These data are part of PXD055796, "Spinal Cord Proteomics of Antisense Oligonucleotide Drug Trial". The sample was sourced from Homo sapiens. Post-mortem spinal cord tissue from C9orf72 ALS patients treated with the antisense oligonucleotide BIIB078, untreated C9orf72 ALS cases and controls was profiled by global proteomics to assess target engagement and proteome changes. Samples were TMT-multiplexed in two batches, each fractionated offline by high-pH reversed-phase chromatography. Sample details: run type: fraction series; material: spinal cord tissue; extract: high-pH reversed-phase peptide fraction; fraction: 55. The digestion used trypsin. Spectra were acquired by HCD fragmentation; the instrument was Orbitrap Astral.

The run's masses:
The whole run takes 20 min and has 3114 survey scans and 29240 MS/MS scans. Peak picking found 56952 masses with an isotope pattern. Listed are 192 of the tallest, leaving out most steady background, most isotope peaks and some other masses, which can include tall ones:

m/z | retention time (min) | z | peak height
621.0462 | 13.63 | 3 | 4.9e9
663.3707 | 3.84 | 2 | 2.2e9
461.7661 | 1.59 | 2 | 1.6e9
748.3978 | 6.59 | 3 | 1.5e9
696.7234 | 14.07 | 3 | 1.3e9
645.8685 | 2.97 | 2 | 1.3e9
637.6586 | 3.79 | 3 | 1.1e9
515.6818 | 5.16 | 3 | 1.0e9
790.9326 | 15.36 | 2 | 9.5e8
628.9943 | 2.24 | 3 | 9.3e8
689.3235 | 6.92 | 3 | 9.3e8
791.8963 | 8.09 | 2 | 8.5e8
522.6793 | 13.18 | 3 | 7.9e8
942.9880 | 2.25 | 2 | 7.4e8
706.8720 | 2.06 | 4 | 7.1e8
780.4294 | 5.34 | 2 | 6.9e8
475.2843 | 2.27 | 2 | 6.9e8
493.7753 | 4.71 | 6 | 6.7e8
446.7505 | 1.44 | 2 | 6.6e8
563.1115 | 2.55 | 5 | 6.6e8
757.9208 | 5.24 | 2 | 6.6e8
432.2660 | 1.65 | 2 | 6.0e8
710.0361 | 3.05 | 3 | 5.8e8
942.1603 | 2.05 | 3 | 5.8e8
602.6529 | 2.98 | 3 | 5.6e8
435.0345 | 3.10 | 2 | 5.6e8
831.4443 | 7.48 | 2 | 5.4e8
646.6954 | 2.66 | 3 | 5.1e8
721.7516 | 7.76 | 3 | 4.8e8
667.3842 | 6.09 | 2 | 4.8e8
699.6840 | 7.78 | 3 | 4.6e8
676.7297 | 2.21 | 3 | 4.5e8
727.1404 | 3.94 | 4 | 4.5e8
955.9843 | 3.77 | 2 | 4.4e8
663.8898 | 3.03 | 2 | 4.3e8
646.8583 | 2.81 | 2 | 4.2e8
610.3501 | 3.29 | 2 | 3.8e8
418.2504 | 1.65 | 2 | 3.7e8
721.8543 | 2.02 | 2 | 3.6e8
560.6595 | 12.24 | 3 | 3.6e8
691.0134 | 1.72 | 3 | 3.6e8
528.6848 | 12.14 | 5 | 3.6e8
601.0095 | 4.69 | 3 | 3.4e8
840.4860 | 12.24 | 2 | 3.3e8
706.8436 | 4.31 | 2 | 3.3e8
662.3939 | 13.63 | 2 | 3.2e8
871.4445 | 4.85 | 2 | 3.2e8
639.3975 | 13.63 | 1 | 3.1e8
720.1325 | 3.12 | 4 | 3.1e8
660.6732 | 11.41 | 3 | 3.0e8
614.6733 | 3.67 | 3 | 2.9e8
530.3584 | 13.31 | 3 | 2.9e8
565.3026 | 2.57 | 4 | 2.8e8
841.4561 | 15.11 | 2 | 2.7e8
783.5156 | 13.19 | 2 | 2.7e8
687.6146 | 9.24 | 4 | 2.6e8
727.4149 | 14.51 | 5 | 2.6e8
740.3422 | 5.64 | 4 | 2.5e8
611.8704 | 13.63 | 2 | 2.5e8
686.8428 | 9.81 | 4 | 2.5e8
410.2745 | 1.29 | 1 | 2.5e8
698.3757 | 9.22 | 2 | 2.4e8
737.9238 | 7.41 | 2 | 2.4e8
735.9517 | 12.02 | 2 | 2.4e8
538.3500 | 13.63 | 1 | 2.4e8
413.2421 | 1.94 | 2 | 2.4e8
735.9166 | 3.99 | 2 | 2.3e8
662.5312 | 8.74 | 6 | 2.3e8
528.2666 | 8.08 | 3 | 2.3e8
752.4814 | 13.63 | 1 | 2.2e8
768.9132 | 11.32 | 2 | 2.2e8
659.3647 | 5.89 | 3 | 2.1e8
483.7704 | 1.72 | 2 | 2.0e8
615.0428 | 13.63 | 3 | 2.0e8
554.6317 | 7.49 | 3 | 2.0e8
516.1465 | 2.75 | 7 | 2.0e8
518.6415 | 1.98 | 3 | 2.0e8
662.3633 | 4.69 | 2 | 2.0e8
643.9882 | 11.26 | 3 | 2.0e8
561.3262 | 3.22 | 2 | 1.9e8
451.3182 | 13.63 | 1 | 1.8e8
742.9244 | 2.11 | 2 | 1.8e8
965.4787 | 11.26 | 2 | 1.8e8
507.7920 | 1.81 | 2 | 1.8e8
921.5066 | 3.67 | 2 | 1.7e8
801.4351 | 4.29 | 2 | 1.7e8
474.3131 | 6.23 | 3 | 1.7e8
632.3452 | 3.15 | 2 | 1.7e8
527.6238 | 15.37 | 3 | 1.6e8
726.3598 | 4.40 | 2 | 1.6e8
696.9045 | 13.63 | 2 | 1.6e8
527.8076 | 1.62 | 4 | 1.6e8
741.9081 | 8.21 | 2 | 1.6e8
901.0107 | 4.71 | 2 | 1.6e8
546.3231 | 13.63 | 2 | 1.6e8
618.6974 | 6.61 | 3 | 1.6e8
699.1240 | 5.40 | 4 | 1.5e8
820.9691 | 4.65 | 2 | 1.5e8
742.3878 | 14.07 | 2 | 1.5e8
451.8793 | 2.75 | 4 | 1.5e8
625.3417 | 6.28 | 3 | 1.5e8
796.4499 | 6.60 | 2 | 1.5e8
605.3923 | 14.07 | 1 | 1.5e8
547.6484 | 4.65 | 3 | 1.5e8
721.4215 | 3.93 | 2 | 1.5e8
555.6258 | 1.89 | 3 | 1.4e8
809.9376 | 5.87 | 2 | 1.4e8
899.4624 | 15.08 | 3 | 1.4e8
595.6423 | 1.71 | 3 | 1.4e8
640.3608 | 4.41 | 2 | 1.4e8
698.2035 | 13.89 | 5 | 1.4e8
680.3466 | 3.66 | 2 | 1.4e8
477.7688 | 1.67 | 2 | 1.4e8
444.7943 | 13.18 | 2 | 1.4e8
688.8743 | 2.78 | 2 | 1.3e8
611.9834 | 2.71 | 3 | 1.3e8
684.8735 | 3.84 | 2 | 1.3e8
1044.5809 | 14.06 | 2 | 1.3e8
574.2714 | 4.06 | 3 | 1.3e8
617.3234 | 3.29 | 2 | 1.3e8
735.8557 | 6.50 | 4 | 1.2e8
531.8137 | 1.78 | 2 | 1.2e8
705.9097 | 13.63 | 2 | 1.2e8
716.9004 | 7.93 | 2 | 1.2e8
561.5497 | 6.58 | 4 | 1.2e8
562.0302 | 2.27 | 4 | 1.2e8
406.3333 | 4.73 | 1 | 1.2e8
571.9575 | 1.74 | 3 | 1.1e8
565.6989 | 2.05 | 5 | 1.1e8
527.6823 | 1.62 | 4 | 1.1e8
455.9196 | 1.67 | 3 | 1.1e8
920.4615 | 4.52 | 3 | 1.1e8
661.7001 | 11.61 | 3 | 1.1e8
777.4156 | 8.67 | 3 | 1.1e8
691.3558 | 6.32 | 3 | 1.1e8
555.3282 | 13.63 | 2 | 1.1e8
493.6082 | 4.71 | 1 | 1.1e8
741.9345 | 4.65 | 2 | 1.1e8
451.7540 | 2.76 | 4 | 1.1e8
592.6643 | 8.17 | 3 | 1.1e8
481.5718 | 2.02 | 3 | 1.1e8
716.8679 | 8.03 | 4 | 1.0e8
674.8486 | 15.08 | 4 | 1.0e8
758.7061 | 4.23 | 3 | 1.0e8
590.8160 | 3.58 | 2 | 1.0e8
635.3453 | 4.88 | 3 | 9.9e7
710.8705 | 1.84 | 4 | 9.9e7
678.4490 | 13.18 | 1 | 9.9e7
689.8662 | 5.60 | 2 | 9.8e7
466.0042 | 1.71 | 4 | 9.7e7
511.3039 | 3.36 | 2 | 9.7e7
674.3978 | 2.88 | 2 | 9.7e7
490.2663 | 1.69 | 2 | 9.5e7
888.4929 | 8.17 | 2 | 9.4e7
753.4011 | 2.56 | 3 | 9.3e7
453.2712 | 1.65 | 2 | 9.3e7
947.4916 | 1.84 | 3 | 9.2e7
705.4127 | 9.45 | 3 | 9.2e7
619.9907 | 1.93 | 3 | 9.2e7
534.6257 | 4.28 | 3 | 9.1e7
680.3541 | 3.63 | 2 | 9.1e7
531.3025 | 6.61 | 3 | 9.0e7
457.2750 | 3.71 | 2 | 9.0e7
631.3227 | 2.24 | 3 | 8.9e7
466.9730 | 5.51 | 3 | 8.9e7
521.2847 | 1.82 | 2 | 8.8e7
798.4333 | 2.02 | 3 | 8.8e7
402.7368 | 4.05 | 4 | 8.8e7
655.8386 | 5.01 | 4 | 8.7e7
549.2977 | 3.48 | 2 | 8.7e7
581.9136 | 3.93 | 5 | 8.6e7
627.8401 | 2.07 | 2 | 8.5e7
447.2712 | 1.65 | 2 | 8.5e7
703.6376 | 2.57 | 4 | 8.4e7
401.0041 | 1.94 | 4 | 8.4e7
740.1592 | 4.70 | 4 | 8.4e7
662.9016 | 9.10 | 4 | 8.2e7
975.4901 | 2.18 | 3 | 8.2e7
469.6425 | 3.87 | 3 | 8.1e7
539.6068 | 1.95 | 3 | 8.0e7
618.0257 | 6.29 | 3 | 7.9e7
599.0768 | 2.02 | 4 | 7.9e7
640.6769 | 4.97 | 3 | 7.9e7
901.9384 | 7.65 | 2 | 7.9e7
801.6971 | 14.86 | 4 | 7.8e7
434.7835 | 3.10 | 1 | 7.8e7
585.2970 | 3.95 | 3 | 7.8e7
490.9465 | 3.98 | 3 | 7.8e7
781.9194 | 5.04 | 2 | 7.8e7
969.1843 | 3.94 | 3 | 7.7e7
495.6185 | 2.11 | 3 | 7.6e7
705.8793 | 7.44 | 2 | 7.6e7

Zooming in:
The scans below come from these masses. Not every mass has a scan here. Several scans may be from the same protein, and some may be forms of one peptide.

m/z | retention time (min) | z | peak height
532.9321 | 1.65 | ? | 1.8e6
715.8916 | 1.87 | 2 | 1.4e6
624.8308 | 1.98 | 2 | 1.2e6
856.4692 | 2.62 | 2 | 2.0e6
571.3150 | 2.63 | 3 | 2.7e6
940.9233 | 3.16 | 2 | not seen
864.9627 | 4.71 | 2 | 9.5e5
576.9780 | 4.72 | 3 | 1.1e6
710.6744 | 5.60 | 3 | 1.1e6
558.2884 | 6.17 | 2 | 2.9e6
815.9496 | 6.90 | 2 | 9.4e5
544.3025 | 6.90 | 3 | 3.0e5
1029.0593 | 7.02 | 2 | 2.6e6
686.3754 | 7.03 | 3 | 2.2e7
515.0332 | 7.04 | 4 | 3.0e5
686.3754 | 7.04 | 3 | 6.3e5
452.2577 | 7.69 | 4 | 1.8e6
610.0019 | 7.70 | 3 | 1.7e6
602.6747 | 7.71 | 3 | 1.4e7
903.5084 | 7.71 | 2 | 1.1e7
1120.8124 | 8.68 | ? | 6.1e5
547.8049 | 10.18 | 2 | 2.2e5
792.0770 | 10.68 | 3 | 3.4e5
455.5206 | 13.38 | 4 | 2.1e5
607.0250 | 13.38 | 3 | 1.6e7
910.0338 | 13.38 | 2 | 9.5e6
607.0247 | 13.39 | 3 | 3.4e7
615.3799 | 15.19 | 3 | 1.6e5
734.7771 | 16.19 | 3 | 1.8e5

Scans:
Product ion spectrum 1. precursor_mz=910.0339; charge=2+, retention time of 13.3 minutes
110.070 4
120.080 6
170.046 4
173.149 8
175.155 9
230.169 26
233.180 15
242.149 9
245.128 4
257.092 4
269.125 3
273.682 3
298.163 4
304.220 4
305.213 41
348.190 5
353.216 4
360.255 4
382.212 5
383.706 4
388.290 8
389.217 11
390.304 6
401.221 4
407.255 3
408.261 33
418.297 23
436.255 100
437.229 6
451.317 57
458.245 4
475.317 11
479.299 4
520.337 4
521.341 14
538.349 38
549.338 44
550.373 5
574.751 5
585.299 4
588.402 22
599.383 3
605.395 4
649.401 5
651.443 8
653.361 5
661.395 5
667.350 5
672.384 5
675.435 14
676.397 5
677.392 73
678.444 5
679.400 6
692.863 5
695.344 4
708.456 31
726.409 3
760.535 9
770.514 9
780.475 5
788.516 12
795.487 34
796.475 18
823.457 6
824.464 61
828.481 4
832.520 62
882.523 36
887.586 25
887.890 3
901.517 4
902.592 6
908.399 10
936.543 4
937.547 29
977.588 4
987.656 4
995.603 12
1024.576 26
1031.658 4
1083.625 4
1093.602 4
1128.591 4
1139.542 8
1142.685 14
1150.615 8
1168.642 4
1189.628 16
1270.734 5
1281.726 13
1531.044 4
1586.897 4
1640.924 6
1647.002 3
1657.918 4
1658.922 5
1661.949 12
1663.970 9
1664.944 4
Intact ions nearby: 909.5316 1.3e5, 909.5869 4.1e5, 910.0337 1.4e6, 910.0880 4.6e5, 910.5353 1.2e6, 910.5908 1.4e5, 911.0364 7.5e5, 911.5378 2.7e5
Explained peaks: 436.26 b1, 677.39 b3, 824.46 b4, 451.32 y1, 549.34 b2, 305.21 intact tag, 538.35 y2, 882.52 y6, 795.49 y5, 408.26 a1, 708.46 y4, 937.55 b5, 1024.58 b6, 796.48 a4, 1142.69 y8, 521.34 a2, 1281.73 b9, 995.60 y7, 389.22 LQF internal, 242.15 LQ internal, 1150.62 b8-H2O, 651.44 y3, 120.08 Imm-F, 348.19 FIS internal, 649.40 a3, 1270.73 y9, 901.52 precursor-NH3++, 1168.64 b8, 520.34 y2-H2O, 977.59 y7-H2O, 1093.60 b7-H2O
What it could be: {"[+304.2071]-MLQFISSGLSK[+304.2071]": 0.99}

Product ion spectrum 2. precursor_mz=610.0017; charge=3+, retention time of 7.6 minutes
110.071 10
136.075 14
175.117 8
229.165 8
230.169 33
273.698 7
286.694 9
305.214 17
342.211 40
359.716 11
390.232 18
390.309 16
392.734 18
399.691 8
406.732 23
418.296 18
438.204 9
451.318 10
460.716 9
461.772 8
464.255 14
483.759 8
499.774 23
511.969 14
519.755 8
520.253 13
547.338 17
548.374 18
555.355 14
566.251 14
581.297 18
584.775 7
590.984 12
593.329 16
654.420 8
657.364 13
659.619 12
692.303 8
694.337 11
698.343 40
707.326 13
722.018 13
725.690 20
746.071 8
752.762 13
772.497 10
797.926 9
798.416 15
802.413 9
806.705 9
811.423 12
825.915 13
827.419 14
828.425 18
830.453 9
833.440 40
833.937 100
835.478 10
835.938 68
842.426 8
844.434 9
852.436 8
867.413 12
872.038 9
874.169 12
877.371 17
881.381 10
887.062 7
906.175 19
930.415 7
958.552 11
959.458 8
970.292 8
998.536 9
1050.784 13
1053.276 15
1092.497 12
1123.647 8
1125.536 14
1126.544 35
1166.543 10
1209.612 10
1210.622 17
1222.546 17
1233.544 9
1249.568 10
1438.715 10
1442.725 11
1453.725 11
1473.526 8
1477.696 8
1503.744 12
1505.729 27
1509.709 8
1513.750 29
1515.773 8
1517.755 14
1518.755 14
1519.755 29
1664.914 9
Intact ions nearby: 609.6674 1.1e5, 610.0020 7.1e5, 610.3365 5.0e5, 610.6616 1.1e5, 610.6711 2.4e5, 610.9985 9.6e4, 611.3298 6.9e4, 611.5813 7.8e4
Explained peaks: 499.77 y6++, 418.30 b1, 548.37 y2, 1210.62 y8, 305.21 intact tag, 547.34 b2, 464.26 y5++, 451.32 y1, 830.45 b5, 998.54 y6
What it could be: {"[+304.2071]-LEAPDADELPK[+304.2071] with a sodium ion in place of a proton (+21.982 Da) (unlocalised)": 0.40}

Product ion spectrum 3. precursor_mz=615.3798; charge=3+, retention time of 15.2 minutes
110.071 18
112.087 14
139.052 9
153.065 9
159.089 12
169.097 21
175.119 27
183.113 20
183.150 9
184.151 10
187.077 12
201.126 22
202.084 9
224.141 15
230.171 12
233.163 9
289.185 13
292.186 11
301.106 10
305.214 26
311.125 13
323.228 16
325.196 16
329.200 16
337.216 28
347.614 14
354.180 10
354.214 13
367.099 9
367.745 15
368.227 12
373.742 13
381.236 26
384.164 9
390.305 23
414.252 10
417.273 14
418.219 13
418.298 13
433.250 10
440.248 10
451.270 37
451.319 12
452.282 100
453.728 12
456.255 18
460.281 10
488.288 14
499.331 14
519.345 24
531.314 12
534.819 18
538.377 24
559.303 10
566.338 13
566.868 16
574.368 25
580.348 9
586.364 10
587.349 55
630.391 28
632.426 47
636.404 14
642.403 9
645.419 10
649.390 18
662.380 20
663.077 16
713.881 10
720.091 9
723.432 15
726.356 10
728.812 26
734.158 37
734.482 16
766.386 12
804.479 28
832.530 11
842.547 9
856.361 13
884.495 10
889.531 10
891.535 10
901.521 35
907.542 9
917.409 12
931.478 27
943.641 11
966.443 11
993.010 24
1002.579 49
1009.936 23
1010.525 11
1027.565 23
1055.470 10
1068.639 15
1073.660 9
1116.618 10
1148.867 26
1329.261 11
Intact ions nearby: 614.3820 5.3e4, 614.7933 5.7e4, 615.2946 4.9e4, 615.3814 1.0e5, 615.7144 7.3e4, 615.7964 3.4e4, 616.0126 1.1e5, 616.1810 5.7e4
Explained peaks: 1002.58 y9, 632.43 b3, 451.27 y8++, 901.52 y8, 804.48 y7, 175.12 y1, 305.21 intact tag, 519.35 b2, 390.31 a1, 456.26 y4-NH3, 112.09 Imm-R-NH3, 418.30 b1, 884.50 y8-NH3, 586.36 y5
What it could be: {"[+304.2071]-ITIPITPAFLGQLR": 0.99}

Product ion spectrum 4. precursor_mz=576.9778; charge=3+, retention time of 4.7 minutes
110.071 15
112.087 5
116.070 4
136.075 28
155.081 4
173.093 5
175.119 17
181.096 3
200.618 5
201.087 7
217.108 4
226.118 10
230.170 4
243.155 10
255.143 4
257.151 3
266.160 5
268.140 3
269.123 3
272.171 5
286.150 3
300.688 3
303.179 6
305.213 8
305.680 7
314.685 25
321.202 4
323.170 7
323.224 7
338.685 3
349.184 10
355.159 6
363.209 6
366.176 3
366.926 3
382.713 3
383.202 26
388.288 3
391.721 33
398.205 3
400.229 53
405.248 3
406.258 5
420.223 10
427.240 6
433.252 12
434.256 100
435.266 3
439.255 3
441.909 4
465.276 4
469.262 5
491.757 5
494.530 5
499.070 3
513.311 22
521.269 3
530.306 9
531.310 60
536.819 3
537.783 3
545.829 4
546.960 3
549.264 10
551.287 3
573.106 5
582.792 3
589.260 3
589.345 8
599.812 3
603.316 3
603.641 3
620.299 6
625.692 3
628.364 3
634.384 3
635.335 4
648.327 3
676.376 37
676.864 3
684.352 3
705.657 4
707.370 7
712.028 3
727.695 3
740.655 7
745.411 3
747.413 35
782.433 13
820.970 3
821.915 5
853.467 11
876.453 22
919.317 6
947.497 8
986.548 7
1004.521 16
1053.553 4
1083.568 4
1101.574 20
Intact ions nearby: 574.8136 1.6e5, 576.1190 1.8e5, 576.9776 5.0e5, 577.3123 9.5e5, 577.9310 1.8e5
Explained peaks: 434.26 b1, 531.31 b2, 400.23 y3, 676.38 y5, 747.41 y6, 136.08 Imm-Y, 383.20 y3-NH3, 513.31 y4, 876.45 y7, 1101.57 y10, 175.12 y1, 1004.52 y9, 782.43 b5, 853.47 b6, 549.26 PPPGAE internal, 226.12 PQ internal, 420.22 PPPGA internal, 349.18 PPPG internal, 947.50 y8, 305.21 intact tag, 323.17 PPGA internal, 201.09 AE internal, 355.16 PGAE internal, 303.18 y2, 406.26 a1, 200.62 y3++, 112.09 Imm-R-NH3, 173.09 AE-CO internal, 1053.55 b8, 155.08 PG internal, 1083.57 y10-H2O, 551.29 y10++, 589.26 PGAEAY internal, 599.81 y11++, 286.15 y2-NH3, 628.36 b3
What it could be: {"[+304.2071]-EPPPGAEAYIPQR": 0.99}

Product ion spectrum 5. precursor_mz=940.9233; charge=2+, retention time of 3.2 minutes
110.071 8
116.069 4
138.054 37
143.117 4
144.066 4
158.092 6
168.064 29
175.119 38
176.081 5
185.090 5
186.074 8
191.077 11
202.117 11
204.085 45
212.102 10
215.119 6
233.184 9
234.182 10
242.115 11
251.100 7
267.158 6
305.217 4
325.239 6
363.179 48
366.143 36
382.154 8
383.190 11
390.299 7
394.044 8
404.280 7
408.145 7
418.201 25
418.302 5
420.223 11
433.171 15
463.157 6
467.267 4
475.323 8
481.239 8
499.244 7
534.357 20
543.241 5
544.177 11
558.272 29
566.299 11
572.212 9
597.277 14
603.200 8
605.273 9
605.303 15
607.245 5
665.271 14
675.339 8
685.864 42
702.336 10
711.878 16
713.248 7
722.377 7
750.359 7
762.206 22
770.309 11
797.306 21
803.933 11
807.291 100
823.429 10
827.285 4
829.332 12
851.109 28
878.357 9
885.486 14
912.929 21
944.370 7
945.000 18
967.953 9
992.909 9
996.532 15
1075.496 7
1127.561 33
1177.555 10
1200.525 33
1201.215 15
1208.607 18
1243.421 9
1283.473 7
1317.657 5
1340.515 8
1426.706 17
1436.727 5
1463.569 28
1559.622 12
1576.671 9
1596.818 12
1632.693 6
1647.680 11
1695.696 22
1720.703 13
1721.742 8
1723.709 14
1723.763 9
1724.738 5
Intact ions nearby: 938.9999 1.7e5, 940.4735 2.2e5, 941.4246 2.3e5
Explained peaks: 363.18 y3, 175.12 y1, 1463.57 y13, 534.36 a3, 770.31 y6, 823.43 b5, 475.32 b2, 722.38 b4, 390.30 a1, 944.37 y8, 158.09 y1-NH3, 1632.69 b12-NH3, 418.30 b1, 607.25 y5
What it could be: {"[+304.2071]-IGSC[+57.0215]TNSSYEDMGR": 0.90}

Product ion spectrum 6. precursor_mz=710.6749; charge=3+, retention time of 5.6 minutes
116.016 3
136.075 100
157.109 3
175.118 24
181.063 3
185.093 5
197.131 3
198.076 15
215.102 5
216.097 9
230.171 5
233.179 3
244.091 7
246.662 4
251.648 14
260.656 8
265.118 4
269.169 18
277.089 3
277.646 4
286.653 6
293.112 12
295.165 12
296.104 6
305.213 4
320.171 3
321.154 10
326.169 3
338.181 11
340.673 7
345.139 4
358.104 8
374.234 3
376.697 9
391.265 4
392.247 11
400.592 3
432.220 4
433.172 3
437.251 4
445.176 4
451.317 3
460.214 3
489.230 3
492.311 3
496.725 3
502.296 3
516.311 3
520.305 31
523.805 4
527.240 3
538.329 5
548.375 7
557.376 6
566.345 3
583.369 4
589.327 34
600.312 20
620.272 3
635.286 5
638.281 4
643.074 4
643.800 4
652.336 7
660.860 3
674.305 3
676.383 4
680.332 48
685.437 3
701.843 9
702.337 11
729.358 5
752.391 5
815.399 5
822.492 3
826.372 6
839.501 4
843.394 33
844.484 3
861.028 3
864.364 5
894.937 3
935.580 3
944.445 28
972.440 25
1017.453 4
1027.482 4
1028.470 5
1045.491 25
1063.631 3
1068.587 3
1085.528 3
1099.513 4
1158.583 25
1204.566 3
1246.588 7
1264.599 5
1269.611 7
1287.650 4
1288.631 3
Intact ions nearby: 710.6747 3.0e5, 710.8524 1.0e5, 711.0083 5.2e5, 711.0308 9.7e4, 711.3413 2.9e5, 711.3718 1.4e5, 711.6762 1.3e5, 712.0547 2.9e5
Explained peaks: 136.08 Imm-Y, 680.33 b3, 843.39 b4, 520.31 b2, 944.45 y7, 972.44 b5, 1045.49 y8, 1158.58 y9, 175.12 y1, 600.31 y4, 293.11 YE internal, 392.25 b1, 338.18 y2, 321.15 y2-NH3, 216.10 TN internal, 652.34 a3, 244.09 NE internal, 1269.61 b8-H2O, 826.37 b4-NH3, 815.40 a4, 729.36 y5, 1028.47 y8-NH3, 437.25 y3, 345.14 TNE internal, 305.21 intact tag, 1027.48 y8-H2O, 265.12 YE-CO internal, 492.31 a2, 502.30 b2-H2O, 157.11 y1-H2O, 320.17 y2-H2O, 1085.53 b6
What it could be: {"[+304.2071]-SQC[+57.0215]YELTTNEYVYR": 0.99}

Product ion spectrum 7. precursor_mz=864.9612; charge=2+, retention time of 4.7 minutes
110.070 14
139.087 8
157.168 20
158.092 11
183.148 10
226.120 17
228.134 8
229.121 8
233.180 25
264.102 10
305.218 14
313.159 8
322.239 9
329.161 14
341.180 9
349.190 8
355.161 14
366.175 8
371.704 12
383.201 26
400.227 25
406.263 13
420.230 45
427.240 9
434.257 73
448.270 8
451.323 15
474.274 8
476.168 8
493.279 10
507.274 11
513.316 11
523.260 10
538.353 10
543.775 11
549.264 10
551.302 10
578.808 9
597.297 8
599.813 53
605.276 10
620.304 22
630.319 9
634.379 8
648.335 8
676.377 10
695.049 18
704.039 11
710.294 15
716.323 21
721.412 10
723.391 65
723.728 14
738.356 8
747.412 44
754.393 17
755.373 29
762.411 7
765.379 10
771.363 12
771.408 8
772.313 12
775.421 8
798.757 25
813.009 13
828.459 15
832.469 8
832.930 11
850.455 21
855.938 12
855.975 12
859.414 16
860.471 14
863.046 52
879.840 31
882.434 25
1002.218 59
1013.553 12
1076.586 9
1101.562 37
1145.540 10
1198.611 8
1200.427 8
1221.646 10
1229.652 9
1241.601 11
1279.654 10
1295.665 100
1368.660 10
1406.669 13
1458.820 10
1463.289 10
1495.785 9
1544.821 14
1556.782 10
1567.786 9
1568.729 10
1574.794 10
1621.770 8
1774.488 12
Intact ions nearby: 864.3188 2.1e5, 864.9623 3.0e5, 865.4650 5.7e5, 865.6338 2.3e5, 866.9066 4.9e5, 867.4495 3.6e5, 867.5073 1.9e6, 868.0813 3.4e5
The same neutral mass as scan 4, in a different charge state and at about the same time. Shared peaks include scan 4's b1, y3, y4, y5, y6, y10 and y11++.
Explained peaks: 1295.67 y12, 434.26 b1, 599.81 y11++, 747.41 y6, 1101.56 y10, 383.20 y3-NH3, 400.23 y3, 226.12 PGA internal, 859.41 y7-NH3, 355.16 PGAE internal, 406.26 a1, 855.98 precursor-H2O++, 513.32 y4, 158.09 y1-NH3, 676.38 y5, 549.26 PPPGAE internal, 1198.61 y11, 648.34 y12++
What it could be: {"[+304.2071]-EPPPGAEAYIPQR": 0.99}

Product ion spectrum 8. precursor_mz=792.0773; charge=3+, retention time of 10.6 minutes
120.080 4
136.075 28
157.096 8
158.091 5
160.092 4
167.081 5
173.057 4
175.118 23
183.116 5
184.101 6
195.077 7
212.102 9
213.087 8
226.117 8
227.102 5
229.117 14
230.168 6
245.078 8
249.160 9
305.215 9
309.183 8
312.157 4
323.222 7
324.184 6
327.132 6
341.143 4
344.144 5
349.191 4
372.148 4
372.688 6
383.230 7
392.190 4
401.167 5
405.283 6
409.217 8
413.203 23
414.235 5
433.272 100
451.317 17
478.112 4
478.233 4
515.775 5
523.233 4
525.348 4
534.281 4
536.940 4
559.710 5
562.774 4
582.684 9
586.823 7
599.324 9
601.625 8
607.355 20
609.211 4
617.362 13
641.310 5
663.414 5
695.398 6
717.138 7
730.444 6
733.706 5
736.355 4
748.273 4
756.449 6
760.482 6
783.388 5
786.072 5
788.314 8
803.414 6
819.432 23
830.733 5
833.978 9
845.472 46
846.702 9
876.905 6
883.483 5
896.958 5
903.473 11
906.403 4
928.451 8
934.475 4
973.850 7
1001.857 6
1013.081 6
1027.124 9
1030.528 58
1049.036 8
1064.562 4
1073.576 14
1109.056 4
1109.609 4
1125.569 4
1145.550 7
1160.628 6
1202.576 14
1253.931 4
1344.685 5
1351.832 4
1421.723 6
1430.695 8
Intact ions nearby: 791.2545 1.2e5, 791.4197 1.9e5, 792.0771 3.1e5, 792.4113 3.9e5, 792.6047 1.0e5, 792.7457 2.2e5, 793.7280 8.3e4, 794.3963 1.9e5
Explained peaks: 433.27 b1, 1030.53 y9, 845.47 b5, 175.12 y1, 413.20 PSLD internal, 819.43 y7, 607.36 y5, 229.12 LD internal, 1202.58 y11, 1073.58 b7, 617.36 b3, 212.10 PN internal, 305.22 intact tag, 1430.70 y13, 157.10 VG internal, 213.09 DP internal, 409.22 y3, 1145.55 y10, 730.44 b4, 405.28 a1, 344.14 DVE internal, 641.31 PSLDVE internal, 1344.69 b10, 786.07 precursor-H2O+++, 515.78 y9++, 158.09 y1-NH3, 401.17 EVGD internal, 173.06 GD internal, 120.08 Imm-F, 392.19 y3-NH3, 312.16 PDV internal
What it could be: {"[+304.2071]-QPSLDVEVGDPNPDVVSFR": 0.99}

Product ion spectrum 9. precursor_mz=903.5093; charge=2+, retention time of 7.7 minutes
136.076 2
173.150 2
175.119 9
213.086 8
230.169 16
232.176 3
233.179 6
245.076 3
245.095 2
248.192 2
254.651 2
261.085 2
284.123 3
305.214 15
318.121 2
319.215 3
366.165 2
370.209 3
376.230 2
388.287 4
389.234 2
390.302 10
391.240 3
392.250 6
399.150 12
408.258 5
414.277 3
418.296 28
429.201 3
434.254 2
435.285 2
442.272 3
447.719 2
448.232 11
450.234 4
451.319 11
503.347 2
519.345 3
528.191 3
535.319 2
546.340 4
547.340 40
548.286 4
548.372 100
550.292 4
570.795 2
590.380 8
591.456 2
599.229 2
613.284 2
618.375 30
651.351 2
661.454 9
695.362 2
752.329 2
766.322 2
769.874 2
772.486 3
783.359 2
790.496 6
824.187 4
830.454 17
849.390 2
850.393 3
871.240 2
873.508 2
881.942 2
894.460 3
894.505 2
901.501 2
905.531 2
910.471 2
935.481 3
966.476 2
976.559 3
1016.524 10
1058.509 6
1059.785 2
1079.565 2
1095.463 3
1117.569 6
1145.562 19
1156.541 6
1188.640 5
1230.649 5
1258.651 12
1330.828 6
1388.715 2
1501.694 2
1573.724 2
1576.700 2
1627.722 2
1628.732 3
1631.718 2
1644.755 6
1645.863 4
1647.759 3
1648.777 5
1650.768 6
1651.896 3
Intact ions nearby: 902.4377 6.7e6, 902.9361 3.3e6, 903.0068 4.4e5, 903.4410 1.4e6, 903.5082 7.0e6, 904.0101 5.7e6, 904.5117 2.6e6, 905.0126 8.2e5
Explained peaks: 548.37 y2, 547.34 b2, 618.38 b3, 418.30 b1, 1145.56 b8, 830.45 b5, 305.21 intact tag, 1258.65 b9, 399.15 PDAD internal, 451.32 y1, 1016.52 b7, 390.30 a1, 661.45 y3, 213.09 PD internal, 590.38 a3, 790.50 y4, 1117.57 a8, 1230.65 a9, 1188.64 y8, 284.12 APD internal, 528.19 PDADE internal, 519.35 a2, 976.56 y6, 245.08 DE internal, 772.49 y4-H2O, 894.51 precursor-H2O++, 901.50 b6, 1388.72 y10, 905.53 y5
What it could be: {"[+304.2071]-LEAPDADELPK[+304.2071]": 0.99}

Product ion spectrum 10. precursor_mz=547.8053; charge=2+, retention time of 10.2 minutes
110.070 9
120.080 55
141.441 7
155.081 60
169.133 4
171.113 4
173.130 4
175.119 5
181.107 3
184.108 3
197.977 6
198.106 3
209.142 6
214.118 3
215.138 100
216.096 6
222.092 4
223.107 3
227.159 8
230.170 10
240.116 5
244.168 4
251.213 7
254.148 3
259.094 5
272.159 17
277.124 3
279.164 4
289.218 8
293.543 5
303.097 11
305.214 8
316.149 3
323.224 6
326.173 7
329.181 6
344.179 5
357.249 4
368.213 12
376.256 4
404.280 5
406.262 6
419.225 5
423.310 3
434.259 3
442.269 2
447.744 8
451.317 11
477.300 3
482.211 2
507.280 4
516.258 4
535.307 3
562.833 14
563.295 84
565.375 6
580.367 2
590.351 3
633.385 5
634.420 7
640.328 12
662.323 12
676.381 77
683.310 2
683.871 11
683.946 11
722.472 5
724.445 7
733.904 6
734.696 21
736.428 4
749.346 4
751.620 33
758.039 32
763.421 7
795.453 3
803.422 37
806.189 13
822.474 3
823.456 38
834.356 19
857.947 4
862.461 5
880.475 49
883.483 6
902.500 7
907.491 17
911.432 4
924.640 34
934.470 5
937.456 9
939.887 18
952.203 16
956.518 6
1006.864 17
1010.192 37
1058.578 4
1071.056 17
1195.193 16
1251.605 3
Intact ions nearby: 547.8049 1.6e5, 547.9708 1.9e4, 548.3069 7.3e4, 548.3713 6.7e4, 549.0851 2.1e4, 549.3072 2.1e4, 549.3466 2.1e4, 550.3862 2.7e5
Explained peaks: 215.14 y2, 563.30 b2, 676.38 b3, 120.08 Imm-F, 880.48 b5, 823.46 b4, 272.16 y3, 305.21 intact tag, 406.26 a1, 419.23 y4, 862.46 b5-H2O, 795.45 a4, 254.15 y3-H2O, 535.31 a2, 434.26 b1
What it could be: {"[+304.2071]-EEIFGPV": 0.90}

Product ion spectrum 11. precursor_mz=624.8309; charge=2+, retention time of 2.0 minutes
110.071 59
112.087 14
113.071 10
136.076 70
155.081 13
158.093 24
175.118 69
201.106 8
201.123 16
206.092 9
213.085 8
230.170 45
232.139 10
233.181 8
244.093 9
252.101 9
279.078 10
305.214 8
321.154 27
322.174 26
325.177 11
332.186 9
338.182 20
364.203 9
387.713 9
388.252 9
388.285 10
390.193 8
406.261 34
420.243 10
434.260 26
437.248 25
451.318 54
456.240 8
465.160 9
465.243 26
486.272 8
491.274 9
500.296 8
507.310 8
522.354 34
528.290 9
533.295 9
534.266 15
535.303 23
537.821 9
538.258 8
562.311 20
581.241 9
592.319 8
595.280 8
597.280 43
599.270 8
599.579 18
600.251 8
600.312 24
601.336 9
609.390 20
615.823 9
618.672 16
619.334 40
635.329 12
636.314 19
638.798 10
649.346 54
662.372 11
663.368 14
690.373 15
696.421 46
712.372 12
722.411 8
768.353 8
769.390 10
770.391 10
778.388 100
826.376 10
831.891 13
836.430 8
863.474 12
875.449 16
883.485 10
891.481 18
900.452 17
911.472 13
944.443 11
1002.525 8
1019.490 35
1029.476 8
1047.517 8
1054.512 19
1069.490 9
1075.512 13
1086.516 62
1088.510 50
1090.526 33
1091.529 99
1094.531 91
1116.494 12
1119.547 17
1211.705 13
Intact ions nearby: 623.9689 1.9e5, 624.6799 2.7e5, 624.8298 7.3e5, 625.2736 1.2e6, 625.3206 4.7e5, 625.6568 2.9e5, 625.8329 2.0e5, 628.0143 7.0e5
Compared with scan 6, the neutral mass is about 881.36 Da lighter. Shared peaks include scan 6's y1, y2, y3 and y4.
Explained peaks: 136.08 Imm-Y, 175.12 y1, 649.35 b3, 406.26 b1, 321.15 y2-NH3, 437.25 y3, 600.31 y4, 158.09 y1-NH3, 338.18 y2, 112.09 Imm-R-NH3, 911.47 b5, 826.38 y6-NH3, 883.49 a5, 615.82 precursor-H2O++, 305.21 intact tag
What it could be: {"[+304.2071]-TNEYVYR": 0.99}

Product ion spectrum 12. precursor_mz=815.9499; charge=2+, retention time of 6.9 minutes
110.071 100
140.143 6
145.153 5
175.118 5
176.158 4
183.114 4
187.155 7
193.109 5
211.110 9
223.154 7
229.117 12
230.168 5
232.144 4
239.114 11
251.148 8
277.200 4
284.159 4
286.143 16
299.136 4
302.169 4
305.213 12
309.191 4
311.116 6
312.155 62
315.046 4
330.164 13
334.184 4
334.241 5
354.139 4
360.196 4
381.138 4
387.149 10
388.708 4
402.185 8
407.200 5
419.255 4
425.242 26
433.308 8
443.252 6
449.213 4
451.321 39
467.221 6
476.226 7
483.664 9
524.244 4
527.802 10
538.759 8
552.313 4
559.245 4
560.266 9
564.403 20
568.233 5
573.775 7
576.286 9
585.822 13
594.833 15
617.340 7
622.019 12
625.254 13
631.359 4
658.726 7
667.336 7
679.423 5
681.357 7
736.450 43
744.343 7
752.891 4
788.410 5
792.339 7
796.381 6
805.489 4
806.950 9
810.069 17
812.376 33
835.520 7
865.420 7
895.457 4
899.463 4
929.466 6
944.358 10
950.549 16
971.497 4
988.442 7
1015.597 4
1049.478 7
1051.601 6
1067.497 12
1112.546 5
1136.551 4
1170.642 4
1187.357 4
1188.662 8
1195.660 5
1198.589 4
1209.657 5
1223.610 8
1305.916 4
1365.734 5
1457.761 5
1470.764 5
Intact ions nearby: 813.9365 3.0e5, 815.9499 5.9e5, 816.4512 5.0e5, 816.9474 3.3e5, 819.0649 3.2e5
Explained peaks: 110.07 Imm-H, 312.16 b3-H2O, 736.45 y4, 451.32 y1, 425.24 b4-H2O, 564.40 y2, 950.55 y6, 594.83 y8++, 585.82 y8-H2O++, 330.16 b3, 229.12 b2, 1067.50 b10, 305.21 intact tag, 239.11 HT internal, 387.15 DVGD internal, 806.95 precursor-H2O++, 211.11 b2-H2O, 251.15 LH internal, 1188.66 y8, 433.31 y1-H2O, 1049.48 b10-H2O, 835.52 y5, 681.36 b6, 223.15 LH-CO internal, 796.38 b7, 1051.60 y7, 443.25 b4, 679.42 y3, 895.46 b8, 354.14 HTD internal, 302.17 a3, 1170.64 y8-H2O
What it could be: {"[+42.0106]-SVTLHTDVGDIK[+304.2071]": 0.99}

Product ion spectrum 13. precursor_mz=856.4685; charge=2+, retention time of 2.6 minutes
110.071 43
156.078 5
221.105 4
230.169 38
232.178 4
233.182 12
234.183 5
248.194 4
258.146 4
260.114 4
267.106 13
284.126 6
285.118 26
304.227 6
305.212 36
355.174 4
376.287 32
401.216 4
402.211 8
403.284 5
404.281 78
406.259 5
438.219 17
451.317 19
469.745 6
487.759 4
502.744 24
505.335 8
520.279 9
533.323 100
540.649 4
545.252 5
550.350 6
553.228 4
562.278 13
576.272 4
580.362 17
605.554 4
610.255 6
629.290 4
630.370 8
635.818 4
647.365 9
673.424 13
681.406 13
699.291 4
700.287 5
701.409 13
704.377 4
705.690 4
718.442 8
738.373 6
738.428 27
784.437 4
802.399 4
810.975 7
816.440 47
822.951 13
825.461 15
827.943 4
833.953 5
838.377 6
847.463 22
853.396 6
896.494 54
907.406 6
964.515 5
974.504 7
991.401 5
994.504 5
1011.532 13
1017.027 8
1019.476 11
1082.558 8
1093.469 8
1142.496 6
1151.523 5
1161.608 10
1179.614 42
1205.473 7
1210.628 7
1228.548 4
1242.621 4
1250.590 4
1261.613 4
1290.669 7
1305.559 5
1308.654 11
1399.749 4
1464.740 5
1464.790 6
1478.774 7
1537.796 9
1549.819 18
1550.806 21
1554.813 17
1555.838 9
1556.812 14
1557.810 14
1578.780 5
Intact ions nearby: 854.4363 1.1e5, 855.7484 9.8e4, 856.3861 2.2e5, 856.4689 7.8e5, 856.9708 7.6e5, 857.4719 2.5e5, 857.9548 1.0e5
Explained peaks: 533.32 b2, 404.28 b1, 896.49 y6, 816.44 b5, 1179.61 y9, 305.21 intact tag, 376.29 a1, 738.43 y4, 847.46 precursor-H2O++, 451.32 y1, 580.36 y2, 825.46 y5, 681.41 y3, 1011.53 y7, 701.41 b4, 1308.65 y10, 1161.61 y9-H2O, 630.37 b3, 505.34 a2, 1082.56 y8, 974.50 b7, 994.50 y7-NH3, 1261.61 b10
What it could be: {"[+304.2071]-VEPADASGTEK[+304.2071]": 0.99}

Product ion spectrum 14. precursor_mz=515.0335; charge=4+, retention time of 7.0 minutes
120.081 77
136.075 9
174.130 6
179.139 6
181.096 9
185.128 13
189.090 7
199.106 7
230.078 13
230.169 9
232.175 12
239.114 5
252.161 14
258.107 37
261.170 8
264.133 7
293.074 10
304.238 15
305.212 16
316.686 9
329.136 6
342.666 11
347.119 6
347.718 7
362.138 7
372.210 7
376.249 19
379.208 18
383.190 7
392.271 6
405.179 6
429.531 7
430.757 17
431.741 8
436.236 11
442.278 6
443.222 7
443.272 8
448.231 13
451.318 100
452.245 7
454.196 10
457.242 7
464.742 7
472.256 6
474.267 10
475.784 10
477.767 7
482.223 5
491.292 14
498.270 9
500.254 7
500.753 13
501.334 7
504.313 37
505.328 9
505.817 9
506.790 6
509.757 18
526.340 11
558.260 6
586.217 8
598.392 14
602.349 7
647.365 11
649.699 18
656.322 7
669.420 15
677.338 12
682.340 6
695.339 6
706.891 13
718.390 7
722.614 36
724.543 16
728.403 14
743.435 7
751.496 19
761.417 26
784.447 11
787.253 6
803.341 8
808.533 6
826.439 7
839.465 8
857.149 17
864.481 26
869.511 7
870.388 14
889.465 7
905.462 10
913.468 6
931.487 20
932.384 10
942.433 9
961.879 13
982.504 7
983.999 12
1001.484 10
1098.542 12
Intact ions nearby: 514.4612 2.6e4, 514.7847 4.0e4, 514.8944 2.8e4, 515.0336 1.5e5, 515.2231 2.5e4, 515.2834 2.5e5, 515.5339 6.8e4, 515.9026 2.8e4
Explained peaks: 451.32 y1, 120.08 Imm-F, 258.11 AAD internal, 504.31 b2, 761.42 b4, 376.25 b1, 305.21 intact tag, 669.42 y3, 598.39 y2, 784.45 y4, 1001.48 b6-NH3, 889.47 b5
What it could be: {"[+304.2071]-AQQEQELAADAFK[+304.2071]": 0.99}

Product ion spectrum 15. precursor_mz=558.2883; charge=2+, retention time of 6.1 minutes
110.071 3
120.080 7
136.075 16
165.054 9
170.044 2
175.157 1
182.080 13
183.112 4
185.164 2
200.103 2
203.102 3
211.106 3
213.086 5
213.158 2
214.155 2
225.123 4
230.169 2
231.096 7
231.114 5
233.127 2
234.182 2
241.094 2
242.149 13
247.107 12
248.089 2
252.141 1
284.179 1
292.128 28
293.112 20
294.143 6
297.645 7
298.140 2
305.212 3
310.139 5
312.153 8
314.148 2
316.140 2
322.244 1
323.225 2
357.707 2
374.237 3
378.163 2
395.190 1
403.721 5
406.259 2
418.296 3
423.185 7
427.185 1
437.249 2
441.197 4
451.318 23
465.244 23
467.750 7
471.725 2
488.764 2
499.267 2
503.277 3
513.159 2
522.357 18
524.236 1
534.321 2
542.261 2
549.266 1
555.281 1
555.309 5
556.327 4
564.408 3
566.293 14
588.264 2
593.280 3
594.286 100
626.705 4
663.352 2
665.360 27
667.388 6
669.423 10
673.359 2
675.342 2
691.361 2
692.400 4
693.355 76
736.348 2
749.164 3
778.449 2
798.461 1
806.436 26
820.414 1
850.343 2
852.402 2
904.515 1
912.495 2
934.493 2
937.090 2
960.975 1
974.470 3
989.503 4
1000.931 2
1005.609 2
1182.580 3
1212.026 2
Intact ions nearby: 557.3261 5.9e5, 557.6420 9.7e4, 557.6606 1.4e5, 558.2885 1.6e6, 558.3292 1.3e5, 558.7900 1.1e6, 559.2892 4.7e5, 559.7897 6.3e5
Explained peaks: 693.36 b3, 292.13 y3-H2O, 665.36 a3, 806.44 b4, 465.24 b1, 136.08 Imm-Y, 182.08 y1, 242.15 LGA internal, 310.14 y3, 305.21 intact tag, 675.34 b3-H2O, 934.49 b6, 437.25 a1
What it could be: {"[+304.2071]-C[+57.0215]VELGAY": 0.60, "[+304.2071]-C[+57.0215]EVLGAY": 0.10}

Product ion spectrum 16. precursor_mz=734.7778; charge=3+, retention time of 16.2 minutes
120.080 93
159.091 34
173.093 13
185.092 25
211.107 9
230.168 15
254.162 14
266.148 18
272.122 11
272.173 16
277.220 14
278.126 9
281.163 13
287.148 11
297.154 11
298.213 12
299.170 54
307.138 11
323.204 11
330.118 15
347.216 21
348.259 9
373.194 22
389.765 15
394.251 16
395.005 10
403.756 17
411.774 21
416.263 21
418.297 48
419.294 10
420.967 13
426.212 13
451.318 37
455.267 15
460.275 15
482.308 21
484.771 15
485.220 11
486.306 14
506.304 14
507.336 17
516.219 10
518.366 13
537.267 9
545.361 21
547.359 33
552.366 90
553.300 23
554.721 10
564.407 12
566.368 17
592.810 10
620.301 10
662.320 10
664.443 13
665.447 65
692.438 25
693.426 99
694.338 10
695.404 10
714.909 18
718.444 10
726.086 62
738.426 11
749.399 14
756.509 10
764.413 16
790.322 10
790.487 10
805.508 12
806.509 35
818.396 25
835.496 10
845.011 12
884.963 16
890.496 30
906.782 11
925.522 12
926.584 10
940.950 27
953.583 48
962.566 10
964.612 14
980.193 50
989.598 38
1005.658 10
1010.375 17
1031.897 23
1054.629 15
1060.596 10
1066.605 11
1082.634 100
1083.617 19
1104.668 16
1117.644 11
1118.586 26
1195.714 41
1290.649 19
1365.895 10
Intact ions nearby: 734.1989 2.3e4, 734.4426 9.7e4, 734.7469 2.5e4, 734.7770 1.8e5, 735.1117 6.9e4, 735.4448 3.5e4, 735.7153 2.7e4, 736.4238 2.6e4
Explained peaks: 1082.63 b6, 693.43 b3, 120.08 Imm-F, 552.37 y2, 665.45 y3, 953.58 b5, 418.30 b1, 1195.71 b7, 451.32 y1, 806.51 b4, 1054.63 a6, 518.37 a2, 537.27 FLFE internal
What it could be: {"[+304.2071]-LQFLFELPSRLTK[+304.2071] selected as M+2": 0.90}

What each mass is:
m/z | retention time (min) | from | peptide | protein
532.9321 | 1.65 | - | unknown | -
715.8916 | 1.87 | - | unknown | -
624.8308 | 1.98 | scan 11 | [+304.2071]-TNEYVYR | PRKCSH
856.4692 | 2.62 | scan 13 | [+304.2071]-VEPADASGTEK[+304.2071] | ALDH9A1
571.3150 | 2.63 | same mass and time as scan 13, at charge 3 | [+304.2071]-VEPADASGTEK[+304.2071] | ALDH9A1
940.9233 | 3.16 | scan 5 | [+304.2071]-IGSC[+57.0215]TNSSYEDMGR | ACO2
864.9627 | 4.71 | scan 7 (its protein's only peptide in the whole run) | [+304.2071]-EPPPGAEAYIPQR | ATP11A (rests on one peptide)
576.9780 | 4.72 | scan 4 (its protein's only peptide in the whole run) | [+304.2071]-EPPPGAEAYIPQR | ATP11A (rests on one peptide)
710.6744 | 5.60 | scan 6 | [+304.2071]-SQC[+57.0215]YELTTNEYVYR | PRKCSH
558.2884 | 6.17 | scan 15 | [+304.2071]-C[+57.0215]VELGAY (uncertain) | VPS51, if the peptide is right
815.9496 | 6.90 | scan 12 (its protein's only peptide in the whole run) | [+42.0106]-SVTLHTDVGDIK[+304.2071] | PPIL3 (rests on one peptide)
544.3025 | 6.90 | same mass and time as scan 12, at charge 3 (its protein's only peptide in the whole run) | [+42.0106]-SVTLHTDVGDIK[+304.2071] | PPIL3 (rests on one peptide)
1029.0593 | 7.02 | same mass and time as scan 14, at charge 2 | [+304.2071]-AQQEQELAADAFK[+304.2071] | PRKCSH
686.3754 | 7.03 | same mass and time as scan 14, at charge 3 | [+304.2071]-AQQEQELAADAFK[+304.2071] | PRKCSH
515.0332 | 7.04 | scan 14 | [+304.2071]-AQQEQELAADAFK[+304.2071] | PRKCSH
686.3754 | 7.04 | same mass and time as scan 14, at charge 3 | [+304.2071]-AQQEQELAADAFK[+304.2071] | PRKCSH
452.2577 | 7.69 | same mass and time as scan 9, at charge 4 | [+304.2071]-LEAPDADELPK[+304.2071] | ACO2
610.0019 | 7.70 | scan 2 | [+304.2071]-LEAPDADELPK[+304.2071] + a sodium ion in place of a proton (+21.982 Da) (site open) (only a guess) | ACO2, if the peptide is right
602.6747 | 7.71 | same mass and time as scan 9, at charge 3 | [+304.2071]-LEAPDADELPK[+304.2071] | ACO2
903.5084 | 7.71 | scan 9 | [+304.2071]-LEAPDADELPK[+304.2071] | ACO2
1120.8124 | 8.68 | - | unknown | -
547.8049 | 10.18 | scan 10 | [+304.2071]-EEIFGPV | ALDH9A1 (or a close relative)
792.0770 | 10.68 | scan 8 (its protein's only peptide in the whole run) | [+304.2071]-QPSLDVEVGDPNPDVVSFR | PDE1B (rests on one peptide)
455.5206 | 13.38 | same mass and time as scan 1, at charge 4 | [+304.2071]-MLQFISSGLSK[+304.2071] | ACO2
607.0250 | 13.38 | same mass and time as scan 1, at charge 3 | [+304.2071]-MLQFISSGLSK[+304.2071] | ACO2
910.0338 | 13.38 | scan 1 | [+304.2071]-MLQFISSGLSK[+304.2071] | ACO2
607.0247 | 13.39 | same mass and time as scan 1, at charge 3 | [+304.2071]-MLQFISSGLSK[+304.2071] | ACO2
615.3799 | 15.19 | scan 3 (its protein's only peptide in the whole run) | [+304.2071]-ITIPITPAFLGQLR | SAMD9 (rests on one peptide)
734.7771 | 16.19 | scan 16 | [+304.2071]-LQFLFELPSRLTK[+304.2071] selected as M+2 | VPS51

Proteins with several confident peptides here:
- Scans 1, 5 and 9: 3 peptides of Aconitate hydratase, mitochondrial (ACO2, Q99798). These scans cover residues 107-117, 382-395 and 524-534 of its 780 residues. Scan 2 may belong here too.
- Scans 6, 11 and 14: 3 peptides of Glucosidase 2 subunit beta (PRKCSH, P14314). These scans cover residues 207-219 and 413-426 of its 528 residues.
- Scans 10 and 13: 2 peptides of 4-trimethylaminobutyraldehyde dehydrogenase (ALDH9A1, P49189). These scans cover residues 20-30 and 390-396 of its 494 residues. 1 of the peptides could also come from a close relative.